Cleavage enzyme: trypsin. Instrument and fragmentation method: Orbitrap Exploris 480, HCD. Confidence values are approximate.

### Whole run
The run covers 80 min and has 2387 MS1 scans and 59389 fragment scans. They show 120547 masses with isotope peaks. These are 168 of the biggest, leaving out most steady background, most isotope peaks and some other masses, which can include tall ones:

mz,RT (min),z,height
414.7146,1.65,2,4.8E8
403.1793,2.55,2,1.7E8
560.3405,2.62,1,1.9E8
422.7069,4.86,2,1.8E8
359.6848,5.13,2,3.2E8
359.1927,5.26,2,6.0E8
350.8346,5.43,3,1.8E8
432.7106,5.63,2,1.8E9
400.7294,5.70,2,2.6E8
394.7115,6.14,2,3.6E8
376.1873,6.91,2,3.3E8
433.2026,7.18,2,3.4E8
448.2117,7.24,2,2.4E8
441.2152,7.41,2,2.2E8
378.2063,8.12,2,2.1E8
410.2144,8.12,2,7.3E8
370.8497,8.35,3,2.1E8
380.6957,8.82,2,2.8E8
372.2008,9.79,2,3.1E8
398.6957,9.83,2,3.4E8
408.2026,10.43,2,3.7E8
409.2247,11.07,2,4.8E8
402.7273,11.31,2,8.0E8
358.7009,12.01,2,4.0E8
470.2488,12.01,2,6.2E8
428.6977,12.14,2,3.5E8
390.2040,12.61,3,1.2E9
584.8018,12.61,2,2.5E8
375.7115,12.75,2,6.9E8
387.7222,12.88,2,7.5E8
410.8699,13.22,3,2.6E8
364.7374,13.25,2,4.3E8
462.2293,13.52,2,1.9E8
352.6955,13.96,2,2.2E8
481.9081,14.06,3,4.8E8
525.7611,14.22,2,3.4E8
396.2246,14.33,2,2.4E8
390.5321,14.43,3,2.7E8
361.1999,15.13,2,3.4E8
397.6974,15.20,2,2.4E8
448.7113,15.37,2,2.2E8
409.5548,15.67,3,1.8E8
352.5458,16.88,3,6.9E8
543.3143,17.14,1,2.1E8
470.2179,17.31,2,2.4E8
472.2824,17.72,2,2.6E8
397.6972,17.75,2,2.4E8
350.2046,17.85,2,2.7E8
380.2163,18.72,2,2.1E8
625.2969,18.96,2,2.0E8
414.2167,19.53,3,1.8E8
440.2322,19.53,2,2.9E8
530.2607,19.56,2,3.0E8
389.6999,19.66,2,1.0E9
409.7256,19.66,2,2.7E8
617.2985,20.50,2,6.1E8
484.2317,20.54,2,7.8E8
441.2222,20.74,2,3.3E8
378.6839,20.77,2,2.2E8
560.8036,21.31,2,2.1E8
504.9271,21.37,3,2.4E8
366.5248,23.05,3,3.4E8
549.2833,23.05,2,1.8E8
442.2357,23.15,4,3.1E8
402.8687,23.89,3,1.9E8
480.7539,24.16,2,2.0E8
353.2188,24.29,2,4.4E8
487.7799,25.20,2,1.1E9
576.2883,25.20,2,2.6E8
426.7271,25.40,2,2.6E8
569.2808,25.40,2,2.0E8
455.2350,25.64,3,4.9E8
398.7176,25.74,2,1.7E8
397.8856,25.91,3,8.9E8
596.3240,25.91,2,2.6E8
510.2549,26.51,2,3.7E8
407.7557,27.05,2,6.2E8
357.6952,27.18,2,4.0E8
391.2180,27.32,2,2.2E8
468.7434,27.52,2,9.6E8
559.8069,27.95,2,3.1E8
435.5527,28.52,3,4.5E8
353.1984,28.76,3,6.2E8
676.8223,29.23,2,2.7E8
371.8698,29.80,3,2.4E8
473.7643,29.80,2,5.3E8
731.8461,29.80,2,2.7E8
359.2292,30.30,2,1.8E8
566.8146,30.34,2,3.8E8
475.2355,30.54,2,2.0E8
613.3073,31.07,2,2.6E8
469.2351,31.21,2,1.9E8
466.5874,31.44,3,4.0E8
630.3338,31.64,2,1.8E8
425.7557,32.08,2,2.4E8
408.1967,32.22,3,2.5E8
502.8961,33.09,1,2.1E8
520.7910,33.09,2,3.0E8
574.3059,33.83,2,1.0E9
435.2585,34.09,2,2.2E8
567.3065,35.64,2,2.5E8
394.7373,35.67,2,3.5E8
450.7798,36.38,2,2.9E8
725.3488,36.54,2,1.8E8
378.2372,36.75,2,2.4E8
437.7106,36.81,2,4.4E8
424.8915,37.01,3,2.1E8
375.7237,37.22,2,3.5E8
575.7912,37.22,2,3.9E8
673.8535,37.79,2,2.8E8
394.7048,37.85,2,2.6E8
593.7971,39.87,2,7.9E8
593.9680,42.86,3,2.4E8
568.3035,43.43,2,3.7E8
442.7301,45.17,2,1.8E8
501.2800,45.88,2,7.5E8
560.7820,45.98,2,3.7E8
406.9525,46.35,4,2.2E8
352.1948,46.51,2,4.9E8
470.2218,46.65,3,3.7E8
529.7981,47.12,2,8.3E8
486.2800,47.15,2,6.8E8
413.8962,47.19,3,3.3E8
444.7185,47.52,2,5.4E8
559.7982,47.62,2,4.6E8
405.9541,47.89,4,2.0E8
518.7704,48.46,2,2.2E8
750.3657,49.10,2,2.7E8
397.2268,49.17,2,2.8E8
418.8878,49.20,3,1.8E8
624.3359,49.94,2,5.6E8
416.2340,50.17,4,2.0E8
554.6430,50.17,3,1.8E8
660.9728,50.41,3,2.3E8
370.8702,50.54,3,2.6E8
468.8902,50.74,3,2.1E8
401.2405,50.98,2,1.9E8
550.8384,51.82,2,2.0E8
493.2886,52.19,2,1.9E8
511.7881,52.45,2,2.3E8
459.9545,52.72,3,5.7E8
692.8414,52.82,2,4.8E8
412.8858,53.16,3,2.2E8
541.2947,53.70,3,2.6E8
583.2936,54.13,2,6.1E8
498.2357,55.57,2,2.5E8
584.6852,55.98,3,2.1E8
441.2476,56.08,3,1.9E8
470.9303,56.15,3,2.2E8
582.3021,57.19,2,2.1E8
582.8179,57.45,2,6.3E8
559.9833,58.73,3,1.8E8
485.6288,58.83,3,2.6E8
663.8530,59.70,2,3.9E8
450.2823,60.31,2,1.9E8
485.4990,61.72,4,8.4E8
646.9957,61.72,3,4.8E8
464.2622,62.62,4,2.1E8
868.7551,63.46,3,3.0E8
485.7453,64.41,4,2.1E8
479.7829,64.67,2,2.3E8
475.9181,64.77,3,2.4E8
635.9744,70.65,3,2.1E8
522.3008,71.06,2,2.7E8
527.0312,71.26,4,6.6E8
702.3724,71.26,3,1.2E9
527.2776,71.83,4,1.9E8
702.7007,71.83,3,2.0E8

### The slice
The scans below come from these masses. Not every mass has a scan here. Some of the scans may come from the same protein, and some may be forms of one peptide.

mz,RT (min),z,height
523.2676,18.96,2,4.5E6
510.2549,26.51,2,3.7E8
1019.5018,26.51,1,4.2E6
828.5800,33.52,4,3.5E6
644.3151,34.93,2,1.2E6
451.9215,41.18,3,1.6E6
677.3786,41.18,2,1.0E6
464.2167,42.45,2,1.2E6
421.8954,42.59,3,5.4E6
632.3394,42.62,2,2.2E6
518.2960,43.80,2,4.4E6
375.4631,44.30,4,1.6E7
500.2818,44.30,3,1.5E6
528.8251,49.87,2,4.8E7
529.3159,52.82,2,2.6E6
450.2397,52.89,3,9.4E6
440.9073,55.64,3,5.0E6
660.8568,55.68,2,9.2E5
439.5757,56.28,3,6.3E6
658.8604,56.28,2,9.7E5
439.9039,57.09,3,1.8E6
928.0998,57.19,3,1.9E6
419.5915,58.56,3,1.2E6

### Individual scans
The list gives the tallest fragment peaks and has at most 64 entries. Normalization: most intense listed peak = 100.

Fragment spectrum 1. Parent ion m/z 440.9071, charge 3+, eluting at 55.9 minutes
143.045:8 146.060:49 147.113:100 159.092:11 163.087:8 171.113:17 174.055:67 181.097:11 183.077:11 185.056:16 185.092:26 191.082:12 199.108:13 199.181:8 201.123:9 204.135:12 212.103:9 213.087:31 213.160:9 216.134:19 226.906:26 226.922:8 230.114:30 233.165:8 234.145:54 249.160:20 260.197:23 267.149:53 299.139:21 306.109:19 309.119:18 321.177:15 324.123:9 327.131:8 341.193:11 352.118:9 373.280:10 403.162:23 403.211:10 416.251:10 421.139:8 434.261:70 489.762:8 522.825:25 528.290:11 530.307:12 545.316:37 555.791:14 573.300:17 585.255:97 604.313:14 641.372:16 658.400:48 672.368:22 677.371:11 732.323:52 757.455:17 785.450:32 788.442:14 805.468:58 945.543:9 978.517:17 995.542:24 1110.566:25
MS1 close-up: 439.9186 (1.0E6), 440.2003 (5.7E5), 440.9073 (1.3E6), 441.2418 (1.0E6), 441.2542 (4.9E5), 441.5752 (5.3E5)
Rank 1: IPDW[Trp->Kynurenin]FLNRQK
Chance of being right: 90%
Not ruled out: none in contention
Peak identities:
147.113,y1
159.092,W immonium
403.162,int PDW[Trp->Kynurenin]
403.211,y9 3+
489.762,y7-NH3 2+
528.290,y4-NH3
545.316,y4
555.791,y8 2+
604.313,y9 2+
641.372,y5-NH3
658.400,y5
788.442,y6-NH3
805.468,y6
978.517,y7-NH3
995.542,y7
1110.566,y8

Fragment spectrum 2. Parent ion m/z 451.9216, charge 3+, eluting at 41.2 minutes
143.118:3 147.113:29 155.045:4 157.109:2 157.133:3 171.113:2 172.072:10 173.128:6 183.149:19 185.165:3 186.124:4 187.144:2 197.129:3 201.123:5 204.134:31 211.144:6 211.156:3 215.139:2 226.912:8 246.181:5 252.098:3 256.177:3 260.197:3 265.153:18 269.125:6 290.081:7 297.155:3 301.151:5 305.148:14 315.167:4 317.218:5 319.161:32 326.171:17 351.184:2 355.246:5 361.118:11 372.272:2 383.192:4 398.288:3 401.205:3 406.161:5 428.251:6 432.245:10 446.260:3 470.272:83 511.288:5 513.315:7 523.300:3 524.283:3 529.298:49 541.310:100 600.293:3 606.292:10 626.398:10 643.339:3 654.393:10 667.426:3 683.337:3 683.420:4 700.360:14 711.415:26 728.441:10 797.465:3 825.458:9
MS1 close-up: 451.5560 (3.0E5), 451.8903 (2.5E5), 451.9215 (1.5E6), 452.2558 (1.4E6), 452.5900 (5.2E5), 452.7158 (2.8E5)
Rank 1: RVVDALGNPIDGK
Chance of being right: 99%
Not ruled out: none in contention
Peak identities:
143.118,int LG-CO
147.113,y1
171.113,int LG
172.072,int GN
183.149,int PI-CO
186.124,y2-H2O
204.134,y2
211.144,int PI
256.177,b2
265.153,y5 2+
269.125,int GNP
301.151,y3-H2O
319.161,y3
326.171,int PID
355.246,b3
383.192,int PIDG
432.245,y4
470.272,b4
511.288,y5-H2O
513.315,a5
523.300,b5-H2O
524.283,b5-NH3
529.298,y5
541.310,b5
626.398,a6
643.339,y6
654.393,b6
683.337,y7-NH3
683.420,a7
700.360,y7
711.415,b7
797.465,a8
825.458,b8

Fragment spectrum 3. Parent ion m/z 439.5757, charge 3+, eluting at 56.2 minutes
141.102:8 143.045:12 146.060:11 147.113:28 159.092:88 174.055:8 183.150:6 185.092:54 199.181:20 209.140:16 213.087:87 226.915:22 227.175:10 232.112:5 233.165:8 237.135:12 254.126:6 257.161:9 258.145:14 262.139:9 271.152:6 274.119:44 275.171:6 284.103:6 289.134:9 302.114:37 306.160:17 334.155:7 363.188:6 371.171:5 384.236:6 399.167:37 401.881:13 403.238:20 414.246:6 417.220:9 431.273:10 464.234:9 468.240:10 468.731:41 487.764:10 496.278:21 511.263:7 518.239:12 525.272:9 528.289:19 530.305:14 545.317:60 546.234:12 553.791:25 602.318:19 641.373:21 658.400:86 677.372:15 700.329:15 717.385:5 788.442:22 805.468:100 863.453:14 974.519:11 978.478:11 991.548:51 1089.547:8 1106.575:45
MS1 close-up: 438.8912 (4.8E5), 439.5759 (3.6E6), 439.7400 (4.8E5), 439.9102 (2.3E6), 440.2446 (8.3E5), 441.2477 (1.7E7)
Relative to scan 1, this peptide measures about 3.99 Da lighter. Shared peaks include that scan's y1, y4, y5 and y6. Shifted by that mass, divided by the ion's charge: scan 1's y7 to 991.548, y8 to 1106.575, y8 2+ to 553.791, y9 2+ to 602.318, y9 3+ to 401.881.
Rank 1: IPDWFLNRQK
Chance of being right: 99%
Not ruled out: none in contention
Peak identities:
147.113,y1
159.092,W immonium
183.150,a2
185.092,int PD-CO
213.087,int PD
257.161,y2-H2O
258.145,y2-NH3
271.152,int NR
274.119,int DW-CO
275.171,y2
302.114,int DW
306.160,int WF-CO
334.155,int WF
384.236,int LNR
399.167,int PDW
401.881,y9 3+
403.238,y6 2+
414.246,y3-NH3
431.273,y3
487.764,y7-NH3 2+
496.278,y7 2+
528.289,y4-NH3
545.317,y4
546.234,int PDWF
553.791,y8 2+
602.318,y9 2+
641.373,y5-NH3
658.400,y5
788.442,y6-NH3
805.468,y6
974.519,y7-NH3
991.548,y7
1089.547,y8-NH3
1106.575,y8

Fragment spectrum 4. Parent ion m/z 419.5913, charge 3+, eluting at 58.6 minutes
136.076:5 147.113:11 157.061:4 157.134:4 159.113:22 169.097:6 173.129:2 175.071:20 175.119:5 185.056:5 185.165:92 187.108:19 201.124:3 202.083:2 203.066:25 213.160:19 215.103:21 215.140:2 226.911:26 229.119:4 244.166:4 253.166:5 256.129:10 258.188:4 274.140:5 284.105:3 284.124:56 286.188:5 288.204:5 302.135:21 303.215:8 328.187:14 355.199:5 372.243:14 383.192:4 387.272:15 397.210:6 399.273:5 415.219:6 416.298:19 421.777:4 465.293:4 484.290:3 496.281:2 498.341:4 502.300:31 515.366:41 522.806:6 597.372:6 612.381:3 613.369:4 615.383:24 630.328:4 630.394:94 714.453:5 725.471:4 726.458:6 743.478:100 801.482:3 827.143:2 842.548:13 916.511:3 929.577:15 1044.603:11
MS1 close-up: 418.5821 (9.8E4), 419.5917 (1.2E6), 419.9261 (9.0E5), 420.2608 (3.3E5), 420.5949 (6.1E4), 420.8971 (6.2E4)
Rank 1: LVDSVLDIVRK
Chance of being right: 95%
Not ruled out: none in contention
Peak identities:
147.113,y1
159.113,int SV-CO
169.097,int SV-H2O
175.071,int DS-CO
185.056,int DS-H2O
185.165,a2
187.108,int SV
201.124,int LD-CO
203.066,int DS
213.160,b2
215.103,int VD
229.119,int LD
258.188,y4 2+
284.124,int VDS-H2O
286.188,y2-NH3
302.135,int VDS
303.215,y2
328.187,b3
372.243,y6 2+
397.210,b4-H2O
415.219,b4
421.777,y7 2+
465.293,y8 2+
484.290,int DIVR
496.281,b5-H2O
498.341,y4-NH3
515.366,y4
522.806,y9 2+
612.381,y5-H2O
613.369,y5-NH3
630.394,y5
725.471,y6-H2O
726.458,y6-NH3
743.478,y6
842.548,y7
929.577,y8
1044.603,y9

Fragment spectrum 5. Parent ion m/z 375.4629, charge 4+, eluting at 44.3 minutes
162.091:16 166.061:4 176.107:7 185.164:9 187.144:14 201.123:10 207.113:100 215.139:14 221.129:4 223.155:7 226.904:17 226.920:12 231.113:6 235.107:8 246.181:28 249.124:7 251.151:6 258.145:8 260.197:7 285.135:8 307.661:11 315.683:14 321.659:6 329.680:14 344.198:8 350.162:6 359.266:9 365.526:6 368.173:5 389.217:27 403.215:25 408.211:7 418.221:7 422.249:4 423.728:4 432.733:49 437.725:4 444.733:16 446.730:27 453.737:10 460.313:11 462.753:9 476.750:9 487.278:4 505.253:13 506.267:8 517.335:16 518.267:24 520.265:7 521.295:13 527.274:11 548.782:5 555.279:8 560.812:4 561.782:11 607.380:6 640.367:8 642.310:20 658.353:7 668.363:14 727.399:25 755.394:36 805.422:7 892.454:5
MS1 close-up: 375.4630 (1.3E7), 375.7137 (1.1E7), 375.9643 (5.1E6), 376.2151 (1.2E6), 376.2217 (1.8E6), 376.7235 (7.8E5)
Rank 1: SFNRHLHFTLVK
Chance of being right: 99%
Not ruled out: none in contention
Peak identities:
207.113,a2
235.107,b2
246.181,y2
321.659,b5 2+
359.266,y3
408.211,int NRH
418.221,int FNR
422.249,y10 3+
437.725,b7-H2O 2+
446.730,b7 2+
460.313,y4
505.253,b4
520.265,b8 2+
521.295,int NRHL
555.279,int FNRH
561.782,b9-H2O 2+
607.380,y5
642.310,b5
727.399,a6
755.394,b6
892.454,b7

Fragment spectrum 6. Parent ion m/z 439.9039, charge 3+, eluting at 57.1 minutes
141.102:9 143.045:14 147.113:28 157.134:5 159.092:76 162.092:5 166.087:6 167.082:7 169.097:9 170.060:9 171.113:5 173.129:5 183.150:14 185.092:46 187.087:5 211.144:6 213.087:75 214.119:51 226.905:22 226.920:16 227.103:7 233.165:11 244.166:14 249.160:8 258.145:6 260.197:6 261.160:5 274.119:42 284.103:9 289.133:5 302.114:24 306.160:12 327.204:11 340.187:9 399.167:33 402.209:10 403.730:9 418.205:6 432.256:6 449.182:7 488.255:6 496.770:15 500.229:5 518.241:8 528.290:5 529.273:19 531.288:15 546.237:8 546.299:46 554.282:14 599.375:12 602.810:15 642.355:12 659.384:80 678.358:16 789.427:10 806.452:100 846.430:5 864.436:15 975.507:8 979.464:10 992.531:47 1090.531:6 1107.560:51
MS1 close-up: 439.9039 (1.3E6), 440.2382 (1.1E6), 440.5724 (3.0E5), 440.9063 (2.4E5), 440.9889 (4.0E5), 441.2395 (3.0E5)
Compared with scan 3, the neutral mass is about 0.98 Da heavier. The peaks in common include that scan's y1. Shifted by that mass, divided by the ion's charge: that scan's y3 to 432.256, y4 to 546.299, y5 to 659.384, y6 to 806.452, y6 2+ to 403.730.
Rank 1: IPDWFLNRQ[Deamidated]K
Chance of being right: 99%
Not ruled out: none in contention
Peak identities:
147.113,y1
159.092,W immonium
183.150,a2
185.092,int PD-CO
211.144,b2
213.087,int PD
233.165,int FL-CO
258.145,y2-H2O
261.160,int FL
274.119,int DW-CO
302.114,int DW
399.167,int PDW
402.209,y9 3+
403.730,y6 2+
432.256,y3
449.182,int DWF
488.255,y7-NH3 2+
496.770,y7 2+
528.290,y4-H2O
529.273,y4-NH3
546.237,int PDWF
546.299,y4
554.282,y8 2+
602.810,y9 2+
642.355,y5-NH3
659.384,y5
789.427,y6-NH3
806.452,y6
975.507,y7-NH3
992.531,y7
1090.531,y8-NH3
1107.560,y8

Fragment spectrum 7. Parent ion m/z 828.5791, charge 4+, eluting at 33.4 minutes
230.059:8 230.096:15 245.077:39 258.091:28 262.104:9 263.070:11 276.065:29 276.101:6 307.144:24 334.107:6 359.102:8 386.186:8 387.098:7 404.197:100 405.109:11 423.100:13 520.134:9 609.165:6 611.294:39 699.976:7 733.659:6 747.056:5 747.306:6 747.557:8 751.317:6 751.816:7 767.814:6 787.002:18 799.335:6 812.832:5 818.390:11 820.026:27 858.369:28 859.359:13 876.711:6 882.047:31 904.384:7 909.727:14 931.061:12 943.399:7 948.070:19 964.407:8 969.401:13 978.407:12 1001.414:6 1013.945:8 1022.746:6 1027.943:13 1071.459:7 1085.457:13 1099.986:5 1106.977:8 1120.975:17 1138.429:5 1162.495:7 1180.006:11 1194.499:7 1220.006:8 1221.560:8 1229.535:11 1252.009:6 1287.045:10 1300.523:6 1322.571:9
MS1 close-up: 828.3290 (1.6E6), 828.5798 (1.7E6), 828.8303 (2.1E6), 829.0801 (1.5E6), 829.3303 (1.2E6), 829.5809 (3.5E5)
Rank 1: DEC[Carbamidomethyl]DM[Oxidation]ADVC[Carbamidomethyl]TGRSAEC[Carbamidomethyl]TDSFQRNGQPC[Carbamidomethyl]K via the M+1 peak
Chance of being right: 90%
Not ruled out: none in contention
Peak identities:
230.096,int PC[Carbamidomethyl]-CO
245.077,b2
258.091,int PC[Carbamidomethyl]
263.070,int DM[Oxidation]
276.065,int C[Carbamidomethyl]D
307.144,y2
334.107,int DM[Oxidation]A
386.186,y3-H2O
387.098,b3-H2O
404.197,y3
405.109,b3
423.100,int C[Carbamidomethyl]DM[Oxidation]
520.134,b4
611.294,y10 2+
699.976,y18 3+
733.659,y19 3+
787.002,y20 3+
820.026,y21 3+
858.369,y22 3+
882.047,y23 3+
931.061,y24 3+
969.401,y25 3+
1022.746,y26 3+
1099.986,y19 2+
1180.006,y20 2+
1229.535,y21 2+
1287.045,y22 2+
1322.571,y23 2+

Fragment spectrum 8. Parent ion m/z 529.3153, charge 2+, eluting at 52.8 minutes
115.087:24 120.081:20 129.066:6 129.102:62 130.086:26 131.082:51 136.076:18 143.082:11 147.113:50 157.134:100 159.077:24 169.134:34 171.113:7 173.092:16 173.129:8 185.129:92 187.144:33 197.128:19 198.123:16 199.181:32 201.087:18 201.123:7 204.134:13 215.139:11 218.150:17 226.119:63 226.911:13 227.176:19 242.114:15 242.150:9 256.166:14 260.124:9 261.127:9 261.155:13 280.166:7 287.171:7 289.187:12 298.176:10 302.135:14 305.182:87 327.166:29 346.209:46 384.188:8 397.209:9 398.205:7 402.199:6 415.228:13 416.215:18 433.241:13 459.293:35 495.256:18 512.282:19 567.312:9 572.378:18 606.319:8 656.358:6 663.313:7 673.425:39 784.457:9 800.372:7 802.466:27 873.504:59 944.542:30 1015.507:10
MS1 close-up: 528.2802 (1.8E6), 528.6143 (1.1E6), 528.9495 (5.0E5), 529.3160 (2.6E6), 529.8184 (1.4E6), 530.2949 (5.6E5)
Rank 1: IAAQ[Deamidated]TLLGAAK
Chance of being right: 99%
Not ruled out: none in contention
Peak identities:
129.102,y1-H2O
130.086,y1-NH3
147.113,y1
157.134,a2
185.129,b2
201.123,y2-NH3
218.150,y2
242.150,int LGA
256.166,b3
289.187,y3
302.135,int AQ[Deamidated]T
346.209,y4
459.293,y5
572.378,y6
673.425,y7
784.457,y8-H2O
802.466,y8
873.504,y9
944.542,y10

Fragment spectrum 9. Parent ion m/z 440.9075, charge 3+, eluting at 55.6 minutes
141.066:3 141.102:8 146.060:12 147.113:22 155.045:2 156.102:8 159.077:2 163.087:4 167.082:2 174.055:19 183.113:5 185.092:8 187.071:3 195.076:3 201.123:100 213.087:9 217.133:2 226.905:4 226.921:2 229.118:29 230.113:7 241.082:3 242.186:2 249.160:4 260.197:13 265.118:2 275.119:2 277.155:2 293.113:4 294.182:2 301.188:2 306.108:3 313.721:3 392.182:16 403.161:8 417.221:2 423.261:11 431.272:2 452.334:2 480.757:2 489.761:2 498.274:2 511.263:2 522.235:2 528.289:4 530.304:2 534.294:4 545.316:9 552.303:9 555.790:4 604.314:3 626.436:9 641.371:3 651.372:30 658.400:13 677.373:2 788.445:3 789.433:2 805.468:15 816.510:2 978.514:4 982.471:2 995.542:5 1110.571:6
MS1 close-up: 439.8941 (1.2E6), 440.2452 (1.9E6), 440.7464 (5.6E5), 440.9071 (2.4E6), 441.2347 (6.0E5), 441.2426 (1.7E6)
Same precursor as scan 1 and at about the same time. Shared peaks include scan 1's y1, y4, y5, y6, y7, y8, y8 2+ and y9 2+.
Rank 1: IPDW[Trp->Kynurenin]FLNRQK
Chance of being right: 90%
Not ruled out: none in contention
Peak identities:
147.113,y1
403.161,int PDW[Trp->Kynurenin]
431.272,y3
489.761,y7-NH3 2+
498.274,y7 2+
528.289,y4-NH3
545.316,y4
555.790,y8 2+
604.314,y9 2+
641.371,y5-NH3
658.400,y5
788.445,y6-NH3
805.468,y6
978.514,y7-NH3
995.542,y7
1110.571,y8

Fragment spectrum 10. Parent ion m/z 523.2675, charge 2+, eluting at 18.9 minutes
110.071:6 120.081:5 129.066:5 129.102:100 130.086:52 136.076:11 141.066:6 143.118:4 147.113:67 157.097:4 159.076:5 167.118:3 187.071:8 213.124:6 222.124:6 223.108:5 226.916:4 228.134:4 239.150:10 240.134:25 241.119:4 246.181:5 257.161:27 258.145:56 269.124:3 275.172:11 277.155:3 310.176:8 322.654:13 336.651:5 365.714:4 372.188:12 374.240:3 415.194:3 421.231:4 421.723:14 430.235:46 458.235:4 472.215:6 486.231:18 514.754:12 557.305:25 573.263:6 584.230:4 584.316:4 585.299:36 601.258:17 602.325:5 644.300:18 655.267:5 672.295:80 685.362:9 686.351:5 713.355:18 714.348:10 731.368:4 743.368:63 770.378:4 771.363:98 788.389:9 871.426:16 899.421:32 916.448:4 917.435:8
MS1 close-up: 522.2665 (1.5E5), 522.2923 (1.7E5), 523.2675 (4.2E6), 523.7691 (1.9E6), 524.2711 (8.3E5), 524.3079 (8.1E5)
Rank 1: ADEREAVQK
Chance of being right: 99%
Not ruled out: none in contention
Peak identities:
129.102,y1-H2O
130.086,y1-NH3
147.113,y1
159.076,a2
187.071,b2
228.134,int VQ
257.161,y2-H2O
258.145,y2-NH3
275.172,y2
336.651,b6 2+
365.714,y6 2+
374.240,y3
415.194,int ERE
421.231,y7-H2O 2+
421.723,y7-NH3 2+
430.235,y7 2+
472.215,b4
486.231,int EREA
514.754,parent-NH3 2+
573.263,a5
584.230,b5-NH3
601.258,b5
644.300,a6
655.267,b6-NH3
672.295,b6
743.368,a7
771.363,b7
871.426,a8
899.421,b8

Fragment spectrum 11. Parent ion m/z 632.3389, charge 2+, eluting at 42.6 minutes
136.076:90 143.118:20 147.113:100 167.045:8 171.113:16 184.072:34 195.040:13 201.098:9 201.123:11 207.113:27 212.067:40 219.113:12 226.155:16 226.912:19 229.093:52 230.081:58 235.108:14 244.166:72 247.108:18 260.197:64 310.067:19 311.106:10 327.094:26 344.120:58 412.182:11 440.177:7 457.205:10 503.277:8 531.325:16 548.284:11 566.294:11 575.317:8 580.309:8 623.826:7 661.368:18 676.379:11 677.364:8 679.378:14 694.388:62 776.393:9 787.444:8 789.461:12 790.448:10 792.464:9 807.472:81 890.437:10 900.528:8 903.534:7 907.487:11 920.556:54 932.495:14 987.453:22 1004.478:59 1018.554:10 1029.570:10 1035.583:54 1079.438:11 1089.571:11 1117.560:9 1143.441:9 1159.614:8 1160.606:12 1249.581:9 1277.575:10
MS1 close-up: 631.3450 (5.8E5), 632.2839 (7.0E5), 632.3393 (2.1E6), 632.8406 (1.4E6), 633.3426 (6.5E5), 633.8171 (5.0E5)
Rank 1: NNDLLYRN[Deamidated]LK
Chance of being right: 99%
Not ruled out: none in contention
Peak identities:
136.076,Y immonium
147.113,y1
201.098,a2
212.067,b2-NH3
229.093,b2
260.197,y2
327.094,b3-NH3
344.120,b3
440.177,b4-NH3
457.205,b4
531.325,y4
548.284,int LYRN[Deamidated]
575.317,y9 2+
623.826,parent-NH3 2+
677.364,y5-NH3
694.388,y5
790.448,y6-NH3
807.472,y6
903.534,y7-NH3
920.556,y7
987.453,b8-NH3
1004.478,b8
1018.554,y8-NH3
1035.583,y8
1089.571,a9
1117.560,b9

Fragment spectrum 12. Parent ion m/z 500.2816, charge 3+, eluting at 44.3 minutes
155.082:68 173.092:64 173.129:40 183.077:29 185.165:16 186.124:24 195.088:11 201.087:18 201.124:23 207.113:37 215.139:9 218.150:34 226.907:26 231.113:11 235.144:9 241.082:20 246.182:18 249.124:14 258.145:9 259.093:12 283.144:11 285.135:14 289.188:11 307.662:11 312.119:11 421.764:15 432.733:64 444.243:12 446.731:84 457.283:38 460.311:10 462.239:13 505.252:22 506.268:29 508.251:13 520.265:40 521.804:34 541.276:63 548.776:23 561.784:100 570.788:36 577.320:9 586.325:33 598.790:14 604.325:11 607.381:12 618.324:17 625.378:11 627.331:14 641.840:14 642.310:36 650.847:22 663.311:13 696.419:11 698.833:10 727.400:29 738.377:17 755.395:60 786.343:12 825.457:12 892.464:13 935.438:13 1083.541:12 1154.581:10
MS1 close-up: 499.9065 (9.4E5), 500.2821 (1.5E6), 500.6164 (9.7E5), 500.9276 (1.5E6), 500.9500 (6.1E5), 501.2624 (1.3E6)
The same neutral mass as scan 5, in a different charge state and at about the same time. Shared peaks include scan 5's b4, b5, b6, b7 2+, b8 2+, y2, y4 and y5.
Rank 1: SFNRHLHFTLVK
Chance of being right: 99%
Not ruled out: none in contention
Peak identities:
207.113,a2
246.182,y2
446.731,b7 2+
460.311,y4
505.252,b4
520.265,b8 2+
561.784,b9-H2O 2+
570.788,b9 2+
607.381,y5
618.324,b10-H2O 2+
627.331,b10 2+
642.310,b5
727.400,a6
755.395,b6

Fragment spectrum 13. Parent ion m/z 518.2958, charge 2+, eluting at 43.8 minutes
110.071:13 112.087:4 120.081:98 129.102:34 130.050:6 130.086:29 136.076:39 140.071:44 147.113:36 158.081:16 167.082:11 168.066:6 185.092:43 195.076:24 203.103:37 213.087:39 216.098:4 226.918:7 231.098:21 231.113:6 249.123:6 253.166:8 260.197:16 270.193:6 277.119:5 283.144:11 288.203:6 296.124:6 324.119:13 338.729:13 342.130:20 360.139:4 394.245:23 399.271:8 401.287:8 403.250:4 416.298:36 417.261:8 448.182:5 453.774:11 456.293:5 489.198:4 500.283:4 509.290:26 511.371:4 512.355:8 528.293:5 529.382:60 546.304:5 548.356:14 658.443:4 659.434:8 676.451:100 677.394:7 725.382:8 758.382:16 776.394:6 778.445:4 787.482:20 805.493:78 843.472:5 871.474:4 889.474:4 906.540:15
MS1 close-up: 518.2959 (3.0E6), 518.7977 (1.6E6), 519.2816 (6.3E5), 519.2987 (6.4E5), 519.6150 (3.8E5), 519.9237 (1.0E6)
Rank 1: ETEFLRLK
Chance of being right: 99%
Not ruled out: none in contention
Peak identities:
112.087,R-NH3 immonium
120.081,F immonium
129.102,y1-H2O
130.086,y1-NH3
147.113,y1
203.103,a2
213.087,b2-H2O
231.098,b2
249.123,int EF-CO
260.197,y2
270.193,int LR
277.119,int EF
338.729,y5 2+
342.130,b3-H2O
360.139,b3
394.245,y6-H2O 2+
399.271,y3-NH3
403.250,y6 2+
416.298,y3
417.261,int FLR
453.774,y7 2+
489.198,b4-H2O
509.290,parent-H2O 2+
511.371,y4-H2O
512.355,y4-NH3
529.382,y4
546.304,int EFLR
676.451,y5
758.382,b6-H2O
776.394,b6
787.482,y6-H2O
805.493,y6
871.474,b7-H2O
889.474,b7
906.540,y7

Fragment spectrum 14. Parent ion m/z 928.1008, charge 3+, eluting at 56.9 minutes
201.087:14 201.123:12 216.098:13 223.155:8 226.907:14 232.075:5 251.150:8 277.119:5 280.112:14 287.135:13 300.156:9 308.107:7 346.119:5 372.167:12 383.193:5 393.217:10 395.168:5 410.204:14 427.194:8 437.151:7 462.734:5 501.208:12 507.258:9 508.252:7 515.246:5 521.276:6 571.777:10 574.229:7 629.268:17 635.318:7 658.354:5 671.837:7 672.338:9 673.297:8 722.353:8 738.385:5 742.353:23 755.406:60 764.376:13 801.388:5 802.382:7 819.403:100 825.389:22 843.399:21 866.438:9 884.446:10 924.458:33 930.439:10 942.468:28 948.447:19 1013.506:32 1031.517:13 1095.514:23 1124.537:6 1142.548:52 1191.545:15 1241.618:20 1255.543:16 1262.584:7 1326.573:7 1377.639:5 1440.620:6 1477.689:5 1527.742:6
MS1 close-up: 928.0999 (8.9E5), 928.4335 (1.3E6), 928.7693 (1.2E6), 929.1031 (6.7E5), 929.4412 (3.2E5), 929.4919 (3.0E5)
Rank 1: AYHEQLSVAEITNAC[Carbamidomethyl]FEP[Oxidation]ANQM[Oxidation]VK
Chance of being right: 60%
Not ruled out: none in contention
Peak identities:
287.135,int TNA
300.156,int VAE
346.119,int NAC[Carbamidomethyl]
372.167,b3
393.217,y3
395.168,int HEQ
410.204,y7 2+
427.194,int P[Oxidation]ANQ
437.151,int C[Carbamidomethyl]FE
501.208,b4
508.252,int HEQL
521.276,y4
574.229,int P[Oxidation]ANQM[Oxidation]
629.268,b5
635.318,y5
671.837,b12 2+
672.338,b12 2+ M+1
673.297,int P[Oxidation]ANQM[Oxidation]V
742.353,b6
755.406,y7-CH4SO
764.376,b14 2+
802.382,y7-NH3
819.403,y7
884.446,y8-CH4SO
930.439,y8-H2O
948.447,y8
1031.517,y9-CH4SO
1095.514,y9
1191.545,y10-CH4SO
1241.618,b11
1255.543,y10
1262.584,y11-CH4SO
1326.573,y11
1440.620,y12
1527.742,b14

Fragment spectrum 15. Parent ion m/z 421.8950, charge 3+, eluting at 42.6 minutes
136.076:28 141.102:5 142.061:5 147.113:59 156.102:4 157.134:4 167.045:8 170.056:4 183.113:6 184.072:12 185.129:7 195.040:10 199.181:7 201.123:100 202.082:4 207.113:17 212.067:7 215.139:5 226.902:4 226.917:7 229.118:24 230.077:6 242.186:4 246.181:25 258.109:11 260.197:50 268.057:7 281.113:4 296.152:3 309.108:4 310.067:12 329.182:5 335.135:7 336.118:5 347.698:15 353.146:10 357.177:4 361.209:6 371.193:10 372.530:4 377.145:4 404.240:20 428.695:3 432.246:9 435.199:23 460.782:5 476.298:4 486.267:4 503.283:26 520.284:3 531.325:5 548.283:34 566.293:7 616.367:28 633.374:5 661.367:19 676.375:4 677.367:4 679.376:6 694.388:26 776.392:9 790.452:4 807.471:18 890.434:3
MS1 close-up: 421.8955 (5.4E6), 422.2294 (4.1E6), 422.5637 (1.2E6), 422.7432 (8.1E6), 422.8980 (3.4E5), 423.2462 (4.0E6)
The same neutral mass as scan 11, at another charge and at about the same time. Recurring here: that scan's y1, y2, y4, y5 and y6.
Rank 1: NNDLLYRN[Deamidated]LK
Chance of being right: 99%
Not ruled out: none in contention
Peak identities:
136.076,Y immonium
147.113,y1
212.067,b2-NH3
242.186,y2-H2O
260.197,y2
347.698,y5 2+
404.240,y6 2+
435.199,int YRN[Deamidated]
460.782,y7 2+
531.325,y4
548.283,int LYRN[Deamidated]
677.367,y5-NH3
694.388,y5
790.452,y6-NH3
807.471,y6

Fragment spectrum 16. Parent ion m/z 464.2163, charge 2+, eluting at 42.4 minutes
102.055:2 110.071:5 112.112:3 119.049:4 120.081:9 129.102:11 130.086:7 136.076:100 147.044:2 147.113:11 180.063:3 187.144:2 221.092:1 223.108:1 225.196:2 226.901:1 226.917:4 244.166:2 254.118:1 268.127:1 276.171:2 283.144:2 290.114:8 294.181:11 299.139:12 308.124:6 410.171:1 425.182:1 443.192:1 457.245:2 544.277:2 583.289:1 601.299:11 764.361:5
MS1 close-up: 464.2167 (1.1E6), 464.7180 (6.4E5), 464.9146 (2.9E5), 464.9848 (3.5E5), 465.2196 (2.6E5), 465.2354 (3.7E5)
Rank 1: YYGSYFK
Chance of being right: 98%
Not ruled out: none in contention
Peak identities:
120.081,F immonium
129.102,y1-H2O
130.086,y1-NH3
136.076,Y immonium
147.113,y1
221.092,int YG
276.171,y2-H2O
290.114,int YGS-H2O
294.181,y2
299.139,a2
308.124,int YGS
457.245,y3
544.277,y4
583.289,y5-H2O
601.299,y5
764.361,y6

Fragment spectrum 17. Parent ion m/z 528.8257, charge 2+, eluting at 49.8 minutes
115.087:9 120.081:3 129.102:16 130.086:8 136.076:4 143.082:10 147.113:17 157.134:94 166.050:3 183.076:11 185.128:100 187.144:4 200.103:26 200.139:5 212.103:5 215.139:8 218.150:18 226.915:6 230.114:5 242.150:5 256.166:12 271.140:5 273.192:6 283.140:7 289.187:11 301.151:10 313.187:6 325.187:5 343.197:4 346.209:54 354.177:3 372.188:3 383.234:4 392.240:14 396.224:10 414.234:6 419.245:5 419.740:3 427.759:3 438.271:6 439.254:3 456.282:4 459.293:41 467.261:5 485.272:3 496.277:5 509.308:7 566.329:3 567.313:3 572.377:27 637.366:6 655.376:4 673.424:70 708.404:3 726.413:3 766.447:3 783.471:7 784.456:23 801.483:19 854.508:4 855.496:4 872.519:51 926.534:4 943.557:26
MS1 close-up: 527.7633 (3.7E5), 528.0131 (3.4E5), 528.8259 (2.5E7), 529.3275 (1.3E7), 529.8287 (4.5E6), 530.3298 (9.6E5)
Compared with scan 8, this peptide measures about 0.98 Da lighter. Recurring here: that scan's b3, y1, y2, y3, y4, y5, y6 and y7. Shifted by that mass: that scan's y8 to 801.483, y9 to 872.519, y10 to 943.557.
Rank 1: IAAQTLLGAAK
Chance of being right: 99%
Not ruled out: none in contention
Peak identities:
115.087,int AA-CO
129.102,y1-H2O
130.086,y1-NH3
143.082,int AA
147.113,y1
157.134,a2
185.128,b2
187.144,int TL-CO
200.103,int AQ
200.139,y2-H2O
212.103,int QT-H2O
215.139,int TL
218.150,y2
230.114,int QT
242.150,int LGA
256.166,b3
271.140,int AAQ
283.140,int AQT-H2O
289.187,y3
301.151,int AQT
313.187,int LGAA
325.187,int QTL-H2O
343.197,int QTL
346.209,y4
372.188,int AAQT
392.240,y8-H2O 2+
414.234,int AQTL
427.759,y9-H2O 2+
456.282,int QTLL
459.293,y5
467.261,b5-H2O
485.272,b5
572.377,y6
673.424,y7
783.471,y8-H2O
784.456,y8-NH3
801.483,y8
854.508,y9-H2O
855.496,y9-NH3
872.519,y9
926.534,y10-NH3
943.557,y10

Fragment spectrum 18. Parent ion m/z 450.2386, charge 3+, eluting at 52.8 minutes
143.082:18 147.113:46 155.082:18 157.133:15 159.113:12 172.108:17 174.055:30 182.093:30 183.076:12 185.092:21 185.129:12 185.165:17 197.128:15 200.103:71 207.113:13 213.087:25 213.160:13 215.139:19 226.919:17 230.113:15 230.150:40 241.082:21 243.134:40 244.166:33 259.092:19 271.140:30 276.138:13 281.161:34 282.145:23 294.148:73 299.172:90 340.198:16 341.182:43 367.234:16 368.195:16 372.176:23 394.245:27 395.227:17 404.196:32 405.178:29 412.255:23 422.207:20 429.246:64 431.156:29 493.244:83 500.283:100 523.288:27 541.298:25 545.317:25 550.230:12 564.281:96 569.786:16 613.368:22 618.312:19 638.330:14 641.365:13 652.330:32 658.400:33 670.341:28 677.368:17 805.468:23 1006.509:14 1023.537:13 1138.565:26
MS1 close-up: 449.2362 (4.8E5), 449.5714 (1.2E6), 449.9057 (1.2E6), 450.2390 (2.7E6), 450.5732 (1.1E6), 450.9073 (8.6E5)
Rank 1: IPDW[Dioxidation]FLNRQK
Chance of being right: 40%
Not ruled out: none in contention
Peak identities:
147.113,y1
545.317,y4
569.786,y8 2+
618.312,y9 2+
658.400,y5
805.468,y6
1006.509,y7-NH3
1023.537,y7
1138.565,y8

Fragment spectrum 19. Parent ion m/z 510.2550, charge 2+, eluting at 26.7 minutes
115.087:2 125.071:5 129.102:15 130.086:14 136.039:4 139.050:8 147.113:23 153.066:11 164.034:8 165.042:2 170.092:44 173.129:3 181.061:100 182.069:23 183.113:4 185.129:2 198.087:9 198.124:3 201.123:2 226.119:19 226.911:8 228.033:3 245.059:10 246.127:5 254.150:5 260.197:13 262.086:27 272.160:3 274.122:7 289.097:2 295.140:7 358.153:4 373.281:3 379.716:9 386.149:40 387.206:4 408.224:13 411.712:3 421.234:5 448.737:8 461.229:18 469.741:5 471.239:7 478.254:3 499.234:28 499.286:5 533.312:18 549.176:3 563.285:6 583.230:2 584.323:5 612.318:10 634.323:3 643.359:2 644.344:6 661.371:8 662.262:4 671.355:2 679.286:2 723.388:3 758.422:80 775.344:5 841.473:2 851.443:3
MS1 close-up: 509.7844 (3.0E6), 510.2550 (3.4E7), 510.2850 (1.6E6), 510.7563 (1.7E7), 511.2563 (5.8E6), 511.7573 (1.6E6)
Rank 1: NM[Oxidation]PQC[Carbamidomethyl]ILK
Chance of being right: 99%
Not ruled out: none in contention
Peak identities:
129.102,y1-H2O
130.086,y1-NH3
147.113,y1
198.087,b2-CH4SO
245.059,b2-NH3
260.197,y2
262.086,b2
295.140,b3-CH4SO
373.281,y3
379.716,y6 2+
386.149,int PQC[Carbamidomethyl]
387.206,int C[Carbamidomethyl]IL
478.254,parent-CH4SO 2+
499.234,int PQC[Carbamidomethyl]I
533.312,y4
583.230,b5-CH4SO
612.318,int PQC[Carbamidomethyl]IL
644.344,y5-NH3
661.371,y5
758.422,y6

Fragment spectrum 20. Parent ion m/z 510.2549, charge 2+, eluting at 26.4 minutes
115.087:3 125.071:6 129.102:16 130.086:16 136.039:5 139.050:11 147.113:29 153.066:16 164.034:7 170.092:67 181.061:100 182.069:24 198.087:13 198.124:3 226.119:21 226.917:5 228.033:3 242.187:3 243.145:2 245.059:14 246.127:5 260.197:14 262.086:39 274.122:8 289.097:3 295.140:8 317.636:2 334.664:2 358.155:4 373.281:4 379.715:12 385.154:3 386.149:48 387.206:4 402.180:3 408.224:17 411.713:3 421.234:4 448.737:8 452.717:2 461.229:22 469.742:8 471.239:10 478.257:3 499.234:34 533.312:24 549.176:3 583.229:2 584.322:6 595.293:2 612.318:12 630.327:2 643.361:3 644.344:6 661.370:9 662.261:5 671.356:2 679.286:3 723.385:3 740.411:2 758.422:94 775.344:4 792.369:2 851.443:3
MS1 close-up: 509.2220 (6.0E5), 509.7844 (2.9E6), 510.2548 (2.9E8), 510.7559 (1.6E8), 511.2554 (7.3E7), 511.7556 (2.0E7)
Same precursor as scan 19 and at about the same time. Shared peaks include that scan's b2, y1, y2, y3, y4, y5, y6 and y6 2+.
Rank 1: NM[Oxidation]PQC[Carbamidomethyl]ILK
Chance of being right: 99%
Not ruled out: none in contention
Peak identities:
129.102,y1-H2O
130.086,y1-NH3
147.113,y1
198.087,b2-CH4SO
242.187,y2-H2O
245.059,b2-NH3
260.197,y2
262.086,b2
295.140,b3-CH4SO
373.281,y3
379.715,y6 2+
386.149,int PQC[Carbamidomethyl]
387.206,int C[Carbamidomethyl]IL
402.180,int QC[Carbamidomethyl]I
478.257,parent-CH4SO 2+
499.234,int PQC[Carbamidomethyl]I
533.312,y4
583.229,b5-CH4SO
612.318,int PQC[Carbamidomethyl]IL
644.344,y5-NH3
661.370,y5
758.422,y6

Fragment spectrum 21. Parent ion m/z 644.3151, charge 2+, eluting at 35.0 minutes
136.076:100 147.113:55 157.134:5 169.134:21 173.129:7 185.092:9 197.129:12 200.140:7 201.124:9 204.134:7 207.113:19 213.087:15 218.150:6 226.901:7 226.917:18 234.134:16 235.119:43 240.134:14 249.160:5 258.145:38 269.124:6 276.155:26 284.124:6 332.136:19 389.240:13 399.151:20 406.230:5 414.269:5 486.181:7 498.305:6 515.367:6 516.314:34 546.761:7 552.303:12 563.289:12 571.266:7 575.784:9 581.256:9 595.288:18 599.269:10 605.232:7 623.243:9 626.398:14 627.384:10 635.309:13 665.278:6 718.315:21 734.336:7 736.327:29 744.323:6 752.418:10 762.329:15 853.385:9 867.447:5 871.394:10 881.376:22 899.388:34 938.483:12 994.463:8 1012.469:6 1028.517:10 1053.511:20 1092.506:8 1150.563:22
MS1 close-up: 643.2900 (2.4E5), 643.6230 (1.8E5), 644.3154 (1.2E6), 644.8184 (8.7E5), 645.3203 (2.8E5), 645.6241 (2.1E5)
Rank 1: HPDADTLYVEK
Chance of being right: 99%
Not ruled out: none in contention
Peak identities:
136.076,Y immonium
147.113,y1
185.092,int PD-CO
213.087,int PD
235.119,b2
258.145,y2-H2O
276.155,y2
284.124,int PDA
332.136,b3-H2O
399.151,int PDAD
571.266,b10 2+
575.784,y10 2+
635.309,parent-H2O 2+
752.418,y6
867.447,y7
938.483,y8
994.463,b9-H2O
1012.469,b9
1053.511,y9
1150.563,y10

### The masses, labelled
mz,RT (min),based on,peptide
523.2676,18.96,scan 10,ADEREAVQK
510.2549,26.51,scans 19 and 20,NM[Oxidation]PQC[Carbamidomethyl]ILK
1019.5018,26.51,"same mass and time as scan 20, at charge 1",NM[Oxidation]PQC[Carbamidomethyl]ILK
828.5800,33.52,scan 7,DEC[Carbamidomethyl]DM[Oxidation]ADVC[Carbamidomethyl]TGRSAEC[Carbamidomethyl]TDSFQRNGQPC[Carbamidomethyl]K via the M+1 peak
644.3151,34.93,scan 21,HPDADTLYVEK
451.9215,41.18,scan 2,RVVDALGNPIDGK
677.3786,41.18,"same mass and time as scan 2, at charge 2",RVVDALGNPIDGK
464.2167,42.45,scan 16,YYGSYFK
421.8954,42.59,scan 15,NNDLLYRN[Deamidated]LK
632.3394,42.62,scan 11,NNDLLYRN[Deamidated]LK
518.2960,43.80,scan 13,ETEFLRLK
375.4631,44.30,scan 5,SFNRHLHFTLVK
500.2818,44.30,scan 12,SFNRHLHFTLVK
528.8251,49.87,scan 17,IAAQTLLGAAK
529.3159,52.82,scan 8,IAAQ[Deamidated]TLLGAAK
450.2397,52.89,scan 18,IPDW[Dioxidation]FLNRQK (only a guess)
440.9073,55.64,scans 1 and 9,IPDW[Trp->Kynurenin]FLNRQK
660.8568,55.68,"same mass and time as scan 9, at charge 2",IPDW[Trp->Kynurenin]FLNRQK
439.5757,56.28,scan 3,IPDWFLNRQK
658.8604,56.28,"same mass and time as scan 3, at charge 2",IPDWFLNRQK
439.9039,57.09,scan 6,IPDWFLNRQ[Deamidated]K
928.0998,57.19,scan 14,AYHEQLSVAEITNAC[Carbamidomethyl]FEP[Oxidation]ANQM[Oxidation]VK (uncertain)
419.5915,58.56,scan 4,LVDSVLDIVRK